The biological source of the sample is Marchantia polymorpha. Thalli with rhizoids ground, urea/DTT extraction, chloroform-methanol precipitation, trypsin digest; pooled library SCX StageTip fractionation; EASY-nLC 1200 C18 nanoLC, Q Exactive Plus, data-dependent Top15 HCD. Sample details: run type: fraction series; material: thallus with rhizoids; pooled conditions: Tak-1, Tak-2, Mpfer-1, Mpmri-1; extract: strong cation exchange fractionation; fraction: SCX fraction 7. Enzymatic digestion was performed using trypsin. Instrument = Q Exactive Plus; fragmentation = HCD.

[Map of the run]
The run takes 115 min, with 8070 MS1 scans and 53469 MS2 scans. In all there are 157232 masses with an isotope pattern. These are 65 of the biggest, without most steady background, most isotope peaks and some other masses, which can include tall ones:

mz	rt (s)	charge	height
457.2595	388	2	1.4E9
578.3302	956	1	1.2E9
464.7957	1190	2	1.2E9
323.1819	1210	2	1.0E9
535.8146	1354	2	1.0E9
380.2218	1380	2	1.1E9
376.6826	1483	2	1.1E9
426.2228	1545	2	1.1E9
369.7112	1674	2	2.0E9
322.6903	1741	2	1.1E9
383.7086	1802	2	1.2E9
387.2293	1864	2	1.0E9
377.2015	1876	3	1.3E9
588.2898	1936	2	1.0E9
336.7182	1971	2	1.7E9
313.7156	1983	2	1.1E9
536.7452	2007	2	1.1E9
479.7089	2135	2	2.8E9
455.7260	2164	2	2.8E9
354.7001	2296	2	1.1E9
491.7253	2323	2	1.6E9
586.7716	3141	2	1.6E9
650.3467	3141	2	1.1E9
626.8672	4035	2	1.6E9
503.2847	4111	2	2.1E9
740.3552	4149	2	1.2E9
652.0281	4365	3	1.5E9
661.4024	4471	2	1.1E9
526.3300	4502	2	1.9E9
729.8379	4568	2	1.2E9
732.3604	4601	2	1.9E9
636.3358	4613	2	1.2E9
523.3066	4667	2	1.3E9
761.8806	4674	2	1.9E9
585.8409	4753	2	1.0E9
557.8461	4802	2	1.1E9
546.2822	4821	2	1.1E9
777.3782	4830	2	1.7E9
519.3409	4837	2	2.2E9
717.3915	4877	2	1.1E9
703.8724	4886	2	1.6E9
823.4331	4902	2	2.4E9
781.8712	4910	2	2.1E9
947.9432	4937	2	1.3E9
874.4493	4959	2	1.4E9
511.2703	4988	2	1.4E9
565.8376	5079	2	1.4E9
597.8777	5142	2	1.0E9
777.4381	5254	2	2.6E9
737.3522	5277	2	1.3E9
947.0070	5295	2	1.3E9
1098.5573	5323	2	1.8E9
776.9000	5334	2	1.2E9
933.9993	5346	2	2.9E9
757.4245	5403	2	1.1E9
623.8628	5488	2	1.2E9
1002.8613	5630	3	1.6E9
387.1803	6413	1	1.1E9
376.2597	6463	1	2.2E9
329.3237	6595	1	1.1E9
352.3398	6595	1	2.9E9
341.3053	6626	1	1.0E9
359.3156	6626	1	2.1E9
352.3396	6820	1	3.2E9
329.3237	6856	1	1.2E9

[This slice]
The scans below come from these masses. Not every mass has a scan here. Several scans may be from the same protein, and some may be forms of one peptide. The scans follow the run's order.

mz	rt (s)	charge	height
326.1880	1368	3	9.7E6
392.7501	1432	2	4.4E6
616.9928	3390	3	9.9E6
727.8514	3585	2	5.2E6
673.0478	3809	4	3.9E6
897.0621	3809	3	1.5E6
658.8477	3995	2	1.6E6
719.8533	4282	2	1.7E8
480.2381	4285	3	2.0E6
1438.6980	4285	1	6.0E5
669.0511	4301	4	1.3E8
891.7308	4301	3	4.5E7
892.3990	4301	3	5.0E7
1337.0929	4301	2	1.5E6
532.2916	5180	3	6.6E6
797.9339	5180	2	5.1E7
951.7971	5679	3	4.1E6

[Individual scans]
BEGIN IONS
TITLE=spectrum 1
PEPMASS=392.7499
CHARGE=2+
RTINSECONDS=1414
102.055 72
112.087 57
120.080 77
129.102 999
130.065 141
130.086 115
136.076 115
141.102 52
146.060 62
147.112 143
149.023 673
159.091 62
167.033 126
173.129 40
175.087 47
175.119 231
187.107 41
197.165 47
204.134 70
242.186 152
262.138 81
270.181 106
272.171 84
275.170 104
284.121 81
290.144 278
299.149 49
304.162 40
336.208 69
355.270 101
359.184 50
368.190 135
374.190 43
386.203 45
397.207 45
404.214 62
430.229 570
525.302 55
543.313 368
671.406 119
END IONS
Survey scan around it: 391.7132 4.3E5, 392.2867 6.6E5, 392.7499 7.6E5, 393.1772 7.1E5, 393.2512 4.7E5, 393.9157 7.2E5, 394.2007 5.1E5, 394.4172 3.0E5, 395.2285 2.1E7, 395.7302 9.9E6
Explained peaks: 129.102 (y1-H2O), 130.086 (y1-NH3), 147.112 (y1), 242.186 (b2), 262.138 (y2), 284.121 (internal PAD), 336.208 (y6(2+)), 355.270 (b3), 397.207 (internal IPAD), 430.229 (y4), 525.302 (y5-H2O), 543.313 (y5), 671.406 (y6)
Possible identities:
#1 IKIPADK (near certain, 98%)
Source protein: Geranylgeranyl diphosphate reductase, chloroplastic (Mp_4g20130, A0AAF6BBV5)

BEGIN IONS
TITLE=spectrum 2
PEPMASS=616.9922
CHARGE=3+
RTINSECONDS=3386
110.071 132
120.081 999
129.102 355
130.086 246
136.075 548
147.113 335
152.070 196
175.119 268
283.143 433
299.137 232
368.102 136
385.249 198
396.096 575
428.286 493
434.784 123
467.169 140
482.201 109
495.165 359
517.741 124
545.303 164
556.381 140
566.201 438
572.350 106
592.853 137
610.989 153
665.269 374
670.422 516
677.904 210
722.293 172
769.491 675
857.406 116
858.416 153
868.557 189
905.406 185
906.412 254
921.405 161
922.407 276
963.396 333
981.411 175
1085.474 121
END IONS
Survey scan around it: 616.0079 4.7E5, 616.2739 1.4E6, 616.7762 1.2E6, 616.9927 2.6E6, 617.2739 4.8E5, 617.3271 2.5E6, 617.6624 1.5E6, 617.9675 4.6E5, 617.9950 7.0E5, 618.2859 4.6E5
Explained peaks: 110.071 (imm H), 129.102 (y1-H2O), 130.086 (y1-NH3), 147.113 (y1), 368.102 (a3), 385.249 (y7(2+)), 396.096 (b3), 428.286 (y4), 434.784 (y8(2+)), 467.169 (a4), 482.201 (b10-H2O(2+)), 495.165 (b4), 556.381 (y5), 566.201 (b5), 592.853 (y12(2+)), 610.989 (p-H2O(3+)), 665.269 (b6), 670.422 (y6), 677.904 (y14(2+)), 722.293 (b7), 769.491 (y7), 868.557 (y8), 963.396 (b10-H2O), 981.411 (b10)
Possible identities:
#1 C[Pyro-carbamidomethyl]DHVAVGTGTVVNKPAIK (likely, 70%)
#2 another sequence or form (long shot, 30%)
Source protein: Geranylgeranyl diphosphate reductase, chloroplastic (Mp_4g20130, A0AAF6BBV5), if the peptide is right

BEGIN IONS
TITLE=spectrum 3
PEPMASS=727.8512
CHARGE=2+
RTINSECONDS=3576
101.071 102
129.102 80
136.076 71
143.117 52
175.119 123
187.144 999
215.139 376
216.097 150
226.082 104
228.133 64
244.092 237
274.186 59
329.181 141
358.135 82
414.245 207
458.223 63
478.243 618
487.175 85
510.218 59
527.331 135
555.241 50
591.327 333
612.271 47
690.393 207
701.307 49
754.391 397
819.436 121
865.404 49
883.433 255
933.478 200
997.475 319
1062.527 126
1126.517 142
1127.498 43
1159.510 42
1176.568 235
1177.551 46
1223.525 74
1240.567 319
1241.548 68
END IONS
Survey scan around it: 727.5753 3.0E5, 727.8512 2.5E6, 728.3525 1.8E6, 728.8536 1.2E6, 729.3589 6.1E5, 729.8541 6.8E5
Explained peaks: 136.076 (imm Y), 175.119 (y1), 187.144 (a2), 215.139 (b2), 216.097 (internal NE-CO), 226.082 (internal NE-H2O), 228.133 (internal LN), 244.092 (internal NE), 274.186 (y2), 329.181 (b3), 358.135 (internal NEN), 414.245 (y4-CH4SO), 458.223 (b4), 478.243 (y4), 487.175 (internal NENE), 527.331 (y5-CH4SO), 555.241 (b5-NH3), 591.327 (y5), 612.271 (y10-NH3(2+)), 690.393 (y6-CH4SO), 701.307 (b6), 754.391 (y6), 819.436 (y7-CH4SO), 883.433 (y7), 933.478 (y8-CH4SO), 997.475 (y8), 1062.527 (y9-CH4SO), 1126.517 (y9), 1176.568 (y10-CH4SO), 1223.525 (y10-NH3), 1240.567 (y10)
Possible identities:
#1 TLNENEYIGM[Oxidation]VR (near certain, 99%)
Source protein: Geranylgeranyl diphosphate reductase, chloroplastic (Mp_4g20130, A0AAF6BBV5)

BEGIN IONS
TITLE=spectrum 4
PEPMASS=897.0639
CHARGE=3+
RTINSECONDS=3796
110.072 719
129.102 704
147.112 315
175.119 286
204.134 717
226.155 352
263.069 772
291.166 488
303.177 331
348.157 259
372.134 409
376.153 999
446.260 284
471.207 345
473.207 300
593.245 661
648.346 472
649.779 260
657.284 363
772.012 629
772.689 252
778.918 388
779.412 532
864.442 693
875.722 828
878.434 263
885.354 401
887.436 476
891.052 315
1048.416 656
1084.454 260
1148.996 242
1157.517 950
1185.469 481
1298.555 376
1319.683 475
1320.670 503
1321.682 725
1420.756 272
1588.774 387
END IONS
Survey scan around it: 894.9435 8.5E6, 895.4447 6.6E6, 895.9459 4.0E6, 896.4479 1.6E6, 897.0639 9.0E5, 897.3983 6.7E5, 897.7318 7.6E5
Explained peaks: 110.072 (imm H), 129.102 (y1-H2O), 147.112 (y1), 226.155 (internal PK), 263.069 (b2), 291.166 (y3), 348.157 (a3), 376.153 (b3), 473.207 (b4), 593.245 (y10(2+)), 649.779 (y11(2+)), 657.284 (internal PKDDNS), 772.012 (y20(3+)), 875.722 (p-CH4SO(3+)), 885.354 (y8), 891.052 (p-H2O(3+)), 1048.416 (y9), 1148.996 (y20-NH3(2+)), 1157.517 (y20(2+)), 1185.469 (y10), 1298.555 (y11)
Possible identities:
#1 M[Oxidation]DIPKDDNSPYVLHYNDYSDGSK (very likely, 90%)
Source protein: Geranylgeranyl diphosphate reductase, chloroplastic (Mp_4g20130, A0AAF6BBV5)

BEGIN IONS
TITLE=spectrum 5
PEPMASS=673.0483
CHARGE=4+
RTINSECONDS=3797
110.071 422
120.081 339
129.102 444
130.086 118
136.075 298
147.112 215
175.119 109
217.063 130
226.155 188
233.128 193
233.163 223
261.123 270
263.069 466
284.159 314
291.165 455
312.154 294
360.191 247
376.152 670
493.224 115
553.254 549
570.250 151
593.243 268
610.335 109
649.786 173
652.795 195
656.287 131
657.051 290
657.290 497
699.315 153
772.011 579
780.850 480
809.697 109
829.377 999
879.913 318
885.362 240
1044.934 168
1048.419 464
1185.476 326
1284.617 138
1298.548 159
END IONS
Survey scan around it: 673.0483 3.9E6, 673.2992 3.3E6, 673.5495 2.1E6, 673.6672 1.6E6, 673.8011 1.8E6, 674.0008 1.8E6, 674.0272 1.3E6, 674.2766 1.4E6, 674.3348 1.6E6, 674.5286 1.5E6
The same neutral mass as scan 4, at another charge and at about the same time. Shared peaks include that scan's y1, y3, y8, y9, y10, y10(2+), y11(2+) and y20(3+).
Explained peaks: 110.071 (imm H), 129.102 (y1-H2O), 130.086 (y1-NH3), 136.075 (imm Y), 147.112 (y1), 226.155 (internal PK), 233.128 (internal PY-CO), 261.123 (internal PY), 263.069 (b2), 291.165 (y3), 312.154 (b3-CH4SO), 360.191 (internal PYV), 376.152 (b3), 493.224 (y5), 553.254 (y14(3+)), 570.250 (internal PKDDN), 593.243 (y10(2+)), 610.335 (internal PYVLH), 649.786 (y11(2+)), 656.287 (y6), 657.051 (p-CH4SO(4+)), 699.315 (y12(2+)), 772.011 (y20(3+)), 780.850 (y13(2+)), 809.697 (y21(3+)), 829.377 (y14(2+)), 885.362 (y8), 1044.934 (y18(2+)), 1048.419 (y9), 1185.476 (y10)
Possible identities:
#1 M[Oxidation]DIPKDDNSPYVLHYNDYSDGSK (near certain, 99%)
Source protein: Geranylgeranyl diphosphate reductase, chloroplastic (Mp_4g20130, A0AAF6BBV5)

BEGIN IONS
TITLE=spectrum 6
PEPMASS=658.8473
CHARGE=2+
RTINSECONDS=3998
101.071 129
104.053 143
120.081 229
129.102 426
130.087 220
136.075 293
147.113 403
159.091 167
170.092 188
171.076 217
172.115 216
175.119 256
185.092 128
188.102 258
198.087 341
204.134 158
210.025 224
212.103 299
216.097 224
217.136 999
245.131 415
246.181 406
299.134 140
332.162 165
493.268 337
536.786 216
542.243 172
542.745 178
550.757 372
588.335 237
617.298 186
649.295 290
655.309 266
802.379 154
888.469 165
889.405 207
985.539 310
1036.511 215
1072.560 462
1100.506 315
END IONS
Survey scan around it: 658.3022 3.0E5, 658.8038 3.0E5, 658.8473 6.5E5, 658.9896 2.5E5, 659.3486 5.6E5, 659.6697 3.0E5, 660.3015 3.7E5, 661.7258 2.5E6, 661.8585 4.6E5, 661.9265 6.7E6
Explained peaks: 104.053 (imm M), 129.102 (y1-H2O), 130.087 (y1-NH3), 147.113 (y1), 204.134 (y2), 217.136 (a2), 245.131 (b2), 299.134 (internal PSN), 332.162 (b3), 493.268 (y10(2+)), 536.786 (y11(2+)), 588.335 (y6), 888.469 (y9), 985.539 (y10), 1072.560 (y11)
Possible identities:
#1 MISPSNVAVDVGK (near certain, 99%)
Source protein: Geranylgeranyl diphosphate reductase, chloroplastic (Mp_4g20130, A0AAF6BBV5)

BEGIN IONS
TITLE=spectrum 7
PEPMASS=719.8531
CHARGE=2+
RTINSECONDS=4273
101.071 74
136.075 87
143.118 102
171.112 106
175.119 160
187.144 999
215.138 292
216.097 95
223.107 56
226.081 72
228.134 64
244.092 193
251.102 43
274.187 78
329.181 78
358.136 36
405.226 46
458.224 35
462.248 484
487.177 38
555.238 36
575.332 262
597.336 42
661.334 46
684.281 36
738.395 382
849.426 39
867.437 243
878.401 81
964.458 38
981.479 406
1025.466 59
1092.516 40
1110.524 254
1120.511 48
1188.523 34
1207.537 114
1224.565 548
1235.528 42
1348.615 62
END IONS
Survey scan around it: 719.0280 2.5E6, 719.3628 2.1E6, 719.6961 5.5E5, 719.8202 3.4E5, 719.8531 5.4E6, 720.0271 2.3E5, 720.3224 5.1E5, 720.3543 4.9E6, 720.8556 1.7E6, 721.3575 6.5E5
Compared with scan 3, this peptide measures about 16.00 Da lighter. Shared peaks include scan 3's b2, b3, b4, y1 and y2. Moved by the same mass: that scan's y4 to 462.248, y5 to 575.332, y6 to 738.395, y7 to 867.437, y8 to 981.479.
Explained peaks: 136.075 (imm Y), 143.118 (internal IG-CO), 171.112 (internal IG), 175.119 (y1), 187.144 (a2), 215.138 (b2), 216.097 (internal NE-CO), 226.081 (internal NE-H2O), 228.134 (internal LN), 244.092 (internal NE), 274.187 (y2), 329.181 (b3), 358.136 (internal NEN), 405.226 (y3), 458.224 (b4), 462.248 (y4), 487.177 (internal NENE), 555.238 (b5-NH3), 575.332 (y5), 684.281 (b6-NH3), 738.395 (y6), 849.426 (y7-H2O), 867.437 (y7), 964.458 (y8-NH3), 981.479 (y8), 1092.516 (y9-H2O), 1110.524 (y9), 1207.537 (y10-NH3), 1224.565 (y10)
Possible identities:
#1 TLNENEYIGMVR (near certain, 99%)
Source protein: Geranylgeranyl diphosphate reductase, chloroplastic (Mp_4g20130, A0AAF6BBV5)

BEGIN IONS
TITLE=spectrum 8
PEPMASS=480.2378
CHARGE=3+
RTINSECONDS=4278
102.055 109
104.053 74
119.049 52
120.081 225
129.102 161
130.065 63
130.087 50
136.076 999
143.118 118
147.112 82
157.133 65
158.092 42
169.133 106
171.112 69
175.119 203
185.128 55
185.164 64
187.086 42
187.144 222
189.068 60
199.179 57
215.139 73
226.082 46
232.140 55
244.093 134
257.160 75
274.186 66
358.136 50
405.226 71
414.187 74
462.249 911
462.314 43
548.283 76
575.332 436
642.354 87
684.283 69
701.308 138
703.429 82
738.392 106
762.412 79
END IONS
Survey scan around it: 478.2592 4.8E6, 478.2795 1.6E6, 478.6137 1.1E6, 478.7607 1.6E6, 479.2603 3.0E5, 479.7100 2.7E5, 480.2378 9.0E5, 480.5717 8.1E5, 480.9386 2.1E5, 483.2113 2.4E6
The same neutral mass as scan 7, in a different charge state and at about the same time. The peaks in common include scan 7's b2, y1, y2, y3, y4, y5 and y6.
Explained peaks: 102.055 (imm E), 104.053 (imm M), 136.076 (imm Y), 143.118 (internal IG-CO), 158.092 (y1-NH3), 171.112 (internal IG), 175.119 (y1), 187.144 (a2), 189.068 (internal GM), 215.139 (b2), 226.082 (internal NE-H2O), 244.093 (internal NE), 257.160 (y2-NH3), 274.186 (y2), 358.136 (internal NEN), 405.226 (y3), 462.249 (y4), 575.332 (y5), 684.283 (b6-NH3), 701.308 (b6), 738.392 (y6)
Possible identities:
#1 TLNENEYIGMVR (near certain, 99%)
Source protein: Geranylgeranyl diphosphate reductase, chloroplastic (Mp_4g20130, A0AAF6BBV5)

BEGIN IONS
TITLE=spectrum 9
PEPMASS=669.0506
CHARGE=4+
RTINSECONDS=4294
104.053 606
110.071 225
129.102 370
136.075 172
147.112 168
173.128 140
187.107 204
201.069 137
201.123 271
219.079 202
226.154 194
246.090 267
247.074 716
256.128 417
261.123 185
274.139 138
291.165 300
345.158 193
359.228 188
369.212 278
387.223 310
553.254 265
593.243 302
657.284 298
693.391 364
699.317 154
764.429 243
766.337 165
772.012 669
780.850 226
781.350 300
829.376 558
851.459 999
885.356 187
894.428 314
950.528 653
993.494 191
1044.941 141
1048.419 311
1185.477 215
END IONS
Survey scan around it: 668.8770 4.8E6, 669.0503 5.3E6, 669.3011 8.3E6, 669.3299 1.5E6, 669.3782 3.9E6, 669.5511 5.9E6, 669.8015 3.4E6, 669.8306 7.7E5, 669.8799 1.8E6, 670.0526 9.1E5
Relative to scan 5, the neutral mass is about 15.99 Da lighter. Shared peaks include that scan's y10, y10(2+), y12(2+), y13(2+), y14(2+), y14(3+), y18(2+) and y20(3+). Moved by the same mass: that scan's b2 to 247.074.
Explained peaks: 104.053 (imm M), 110.071 (imm H), 129.102 (y1-H2O), 136.075 (imm Y), 147.112 (y1), 219.079 (a2), 226.154 (internal PK), 247.074 (b2), 261.123 (internal PY), 274.139 (y3-NH3), 291.165 (y3), 553.254 (y14(3+)), 593.243 (y10(2+)), 657.284 (internal PKDDNS), 699.317 (y12(2+)), 772.012 (y20(3+)), 780.850 (y13(2+)), 829.376 (y14(2+)), 885.356 (y8), 1044.941 (y18(2+)), 1048.419 (y9), 1185.477 (y10)
Possible identities:
#1 MDIPKDDNSPYVLHYNDYSDGSK (near certain, 99%)
Source protein: Geranylgeranyl diphosphate reductase, chloroplastic (Mp_4g20130, A0AAF6BBV5)
Likely also present: MNVVIEDQFSR (2+, m/z 669.33): 246.090 (b2), 345.158 (b3), 781.350 (y6), 894.428 (y7), 993.494 (y8)

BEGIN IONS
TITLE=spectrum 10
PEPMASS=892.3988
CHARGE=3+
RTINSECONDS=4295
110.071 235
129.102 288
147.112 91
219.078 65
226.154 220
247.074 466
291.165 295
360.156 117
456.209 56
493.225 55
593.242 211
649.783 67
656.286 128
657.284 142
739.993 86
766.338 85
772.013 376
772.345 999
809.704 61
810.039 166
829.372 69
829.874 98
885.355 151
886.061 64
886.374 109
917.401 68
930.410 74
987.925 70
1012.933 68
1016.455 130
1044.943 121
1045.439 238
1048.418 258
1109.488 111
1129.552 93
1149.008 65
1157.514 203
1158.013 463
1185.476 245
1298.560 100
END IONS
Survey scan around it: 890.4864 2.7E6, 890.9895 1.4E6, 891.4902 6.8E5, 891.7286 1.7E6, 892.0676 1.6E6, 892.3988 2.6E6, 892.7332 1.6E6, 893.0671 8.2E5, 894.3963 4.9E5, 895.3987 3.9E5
Explained peaks: 110.071 (imm H), 129.102 (y1-H2O), 147.112 (y1), 219.078 (a2), 226.154 (internal PK), 247.074 (b2), 291.165 (y3), 360.156 (b3), 456.209 (internal PKDD), 493.225 (y5), 593.242 (y10(2+)), 649.783 (y11(2+)), 656.286 (y6), 657.284 (internal PKDDNS), 772.013 (y20(3+)), 772.345 (y20(3+) isotope), 809.704 (y21(3+)), 810.039 (y21(3+) isotope), 829.372 (y14(2+)), 829.874 (y14(2+) isotope), 885.355 (y8), 1044.943 (y18(2+)), 1045.439 (y18(2+) isotope), 1048.418 (y9), 1149.008 (y20-NH3(2+)), 1157.514 (y20(2+)), 1158.013 (y20(2+) isotope), 1185.476 (y10), 1298.560 (y11)
Possible identities:
#1 MDIPKDDNSPYVLHYNDYSDGSK isolated at M+2 (likely, 65%)
#2 MDIPKDDN[Deamidated]SPYVLHYNDYSDGSK isolated at M+1 (long shot, 30%)
Either deamidation, or the instrument picked a heavier isotope.
Source protein: Geranylgeranyl diphosphate reductase, chloroplastic (Mp_4g20130, A0AAF6BBV5)

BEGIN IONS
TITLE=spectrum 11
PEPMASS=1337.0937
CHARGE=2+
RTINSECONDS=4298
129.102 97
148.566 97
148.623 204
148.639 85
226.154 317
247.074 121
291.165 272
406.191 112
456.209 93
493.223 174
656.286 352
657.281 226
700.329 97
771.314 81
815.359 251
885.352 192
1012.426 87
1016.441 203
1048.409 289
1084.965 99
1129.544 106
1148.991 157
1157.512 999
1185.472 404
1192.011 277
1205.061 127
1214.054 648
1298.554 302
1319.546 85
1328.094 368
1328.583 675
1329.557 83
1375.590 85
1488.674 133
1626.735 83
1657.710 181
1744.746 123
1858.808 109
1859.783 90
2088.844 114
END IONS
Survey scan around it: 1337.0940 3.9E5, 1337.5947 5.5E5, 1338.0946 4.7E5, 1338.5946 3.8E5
The same neutral mass as scan 9, in a different charge state and at about the same time. The peaks in common include scan 9's b2, y3, y8, y9 and y10.
Explained peaks: 129.102 (y1-H2O), 226.154 (internal PK), 247.074 (b2), 291.165 (y3), 406.191 (y4), 456.209 (internal PKDD), 493.223 (y5), 656.286 (y6), 657.281 (internal PKDDNS), 700.329 (b6), 771.314 (y7), 815.359 (b7), 885.352 (y8), 1016.441 (b9), 1048.409 (y9), 1148.991 (y20-NH3(2+)), 1157.512 (y20(2+)), 1185.472 (y10), 1192.011 (b20(2+)), 1205.061 (y21-H2O(2+)), 1214.054 (y21(2+)), 1298.554 (y11), 1328.094 (p-H2O(2+)), 1328.583 (p-NH3(2+)), 1488.674 (b13), 1858.808 (y16), 2088.844 (y18)
Possible identities:
#1 MDIPKDDNSPYVLHYNDYSDGSK (near certain, 99%)
Source protein: Geranylgeranyl diphosphate reductase, chloroplastic (Mp_4g20130, A0AAF6BBV5)

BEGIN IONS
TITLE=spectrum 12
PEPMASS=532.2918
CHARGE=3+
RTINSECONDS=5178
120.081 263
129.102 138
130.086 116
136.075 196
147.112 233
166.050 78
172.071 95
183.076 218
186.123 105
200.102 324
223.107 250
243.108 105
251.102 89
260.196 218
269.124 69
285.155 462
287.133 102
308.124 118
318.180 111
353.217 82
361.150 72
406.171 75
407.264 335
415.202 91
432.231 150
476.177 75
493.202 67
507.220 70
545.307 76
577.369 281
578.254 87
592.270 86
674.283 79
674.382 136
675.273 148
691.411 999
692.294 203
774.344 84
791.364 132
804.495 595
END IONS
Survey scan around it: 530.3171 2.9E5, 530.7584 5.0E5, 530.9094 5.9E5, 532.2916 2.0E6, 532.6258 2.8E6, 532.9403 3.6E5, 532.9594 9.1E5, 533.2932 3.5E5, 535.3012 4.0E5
Explained peaks: 120.081 (imm F), 129.102 (y1-H2O), 130.086 (y1-NH3), 136.075 (imm Y), 147.112 (y1), 172.071 (internal NG), 183.076 (b2-NH3), 200.102 (b2), 223.107 (internal SY-CO), 243.108 (internal GAN), 251.102 (internal SY), 260.196 (y2), 269.124 (b3-H2O), 285.155 (internal ANV), 287.133 (b3), 308.124 (internal SYG), 318.180 (internal GLF), 406.171 (internal YGAN), 407.264 (y3), 507.220 (b5), 577.369 (y5), 578.254 (b6), 674.283 (b7-H2O), 674.382 (y6-NH3), 675.273 (b7-NH3), 691.411 (y6), 692.294 (b7), 774.344 (b8-NH3), 791.364 (b8), 804.495 (y7)
Possible identities:
#1 AQSYGANVINGLFLK (near certain, 99%)
Source protein: Geranylgeranyl diphosphate reductase, chloroplastic (Mp_4g20130, A0AAF6BBV5)

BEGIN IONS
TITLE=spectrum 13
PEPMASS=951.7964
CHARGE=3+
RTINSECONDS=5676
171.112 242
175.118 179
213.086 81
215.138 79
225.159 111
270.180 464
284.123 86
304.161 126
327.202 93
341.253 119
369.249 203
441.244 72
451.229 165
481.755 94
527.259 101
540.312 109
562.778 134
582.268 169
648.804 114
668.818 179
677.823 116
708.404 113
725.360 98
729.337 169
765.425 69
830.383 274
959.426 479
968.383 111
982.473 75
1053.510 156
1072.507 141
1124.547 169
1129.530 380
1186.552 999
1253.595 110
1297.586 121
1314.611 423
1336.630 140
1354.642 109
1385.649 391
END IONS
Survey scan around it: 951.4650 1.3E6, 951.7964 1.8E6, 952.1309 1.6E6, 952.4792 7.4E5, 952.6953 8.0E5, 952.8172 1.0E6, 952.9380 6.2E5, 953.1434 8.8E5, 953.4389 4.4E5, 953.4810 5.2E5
Explained peaks: 171.112 (b2), 175.118 (y1), 215.138 (internal TL), 270.180 (b3), 304.161 (y2), 327.202 (internal AVVG), 341.253 (a4), 369.249 (b4), 451.229 (y3), 540.312 (b7), 582.268 (y4), 648.804 (y11-H2O(2+)), 708.404 (b9), 729.337 (y5), 765.425 (b10), 830.383 (y6), 959.426 (y7), 982.473 (b12), 1053.510 (b13), 1072.507 (y8), 1124.547 (b14), 1129.530 (y9), 1186.552 (y10), 1253.595 (b15), 1297.586 (y11-NH3), 1314.611 (y11), 1336.630 (b16-H2O), 1354.642 (b16), 1385.649 (y12)
Possible identities:
#1 VAVVGGGPAGGC[Carbamidomethyl]AAETLAQGGIETFMFER isolated at M+1 (near certain, 99%)
Source protein: Geranylgeranyl diphosphate reductase, chloroplastic (Mp_4g20130, A0AAF6BBV5)

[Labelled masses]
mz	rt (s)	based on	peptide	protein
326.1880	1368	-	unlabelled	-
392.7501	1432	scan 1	IKIPADK	Geranylgeranyl diphosphate reductase, chloroplastic (A0AAF6BBV5)
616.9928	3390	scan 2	C[Pyro-carbamidomethyl]DHVAVGTGTVVNKPAIK (uncertain)	Geranylgeranyl diphosphate reductase, chloroplastic (A0AAF6BBV5), if the peptide is right
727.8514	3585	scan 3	TLNENEYIGM[Oxidation]VR	Geranylgeranyl diphosphate reductase, chloroplastic (A0AAF6BBV5)
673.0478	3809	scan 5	M[Oxidation]DIPKDDNSPYVLHYNDYSDGSK	Geranylgeranyl diphosphate reductase, chloroplastic (A0AAF6BBV5)
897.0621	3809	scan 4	M[Oxidation]DIPKDDNSPYVLHYNDYSDGSK	Geranylgeranyl diphosphate reductase, chloroplastic (A0AAF6BBV5)
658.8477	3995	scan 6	MISPSNVAVDVGK	Geranylgeranyl diphosphate reductase, chloroplastic (A0AAF6BBV5)
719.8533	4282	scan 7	TLNENEYIGMVR	Geranylgeranyl diphosphate reductase, chloroplastic (A0AAF6BBV5)
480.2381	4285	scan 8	TLNENEYIGMVR	Geranylgeranyl diphosphate reductase, chloroplastic (A0AAF6BBV5)
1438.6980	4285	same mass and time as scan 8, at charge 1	TLNENEYIGMVR	Geranylgeranyl diphosphate reductase, chloroplastic (A0AAF6BBV5)
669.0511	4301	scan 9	MDIPKDDNSPYVLHYNDYSDGSK	Geranylgeranyl diphosphate reductase, chloroplastic (A0AAF6BBV5)
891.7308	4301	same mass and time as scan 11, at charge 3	MDIPKDDNSPYVLHYNDYSDGSK	Geranylgeranyl diphosphate reductase, chloroplastic (A0AAF6BBV5)
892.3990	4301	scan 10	MDIPKDDNSPYVLHYNDYSDGSK isolated at M+2 (uncertain)	Geranylgeranyl diphosphate reductase, chloroplastic (A0AAF6BBV5)
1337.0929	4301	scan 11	MDIPKDDNSPYVLHYNDYSDGSK	Geranylgeranyl diphosphate reductase, chloroplastic (A0AAF6BBV5)
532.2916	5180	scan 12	AQSYGANVINGLFLK	Geranylgeranyl diphosphate reductase, chloroplastic (A0AAF6BBV5)
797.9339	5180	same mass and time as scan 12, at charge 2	AQSYGANVINGLFLK	Geranylgeranyl diphosphate reductase, chloroplastic (A0AAF6BBV5)
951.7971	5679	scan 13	VAVVGGGPAGGC[Carbamidomethyl]AAETLAQGGIETFMFER isolated at M+1	Geranylgeranyl diphosphate reductase, chloroplastic (A0AAF6BBV5)

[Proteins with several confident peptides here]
- Scans 1, 3, 4, 5, 6, 7, 8, 9, 10, 11, 12 and 13: 6 peptides of Geranylgeranyl diphosphate reductase, chloroplastic (Mp_4g20130, A0AAF6BBV5). These scans cover residues 119-147, 183-207, 219-256 and 297-303 of its 527 residues. Scan 2 may belong here too.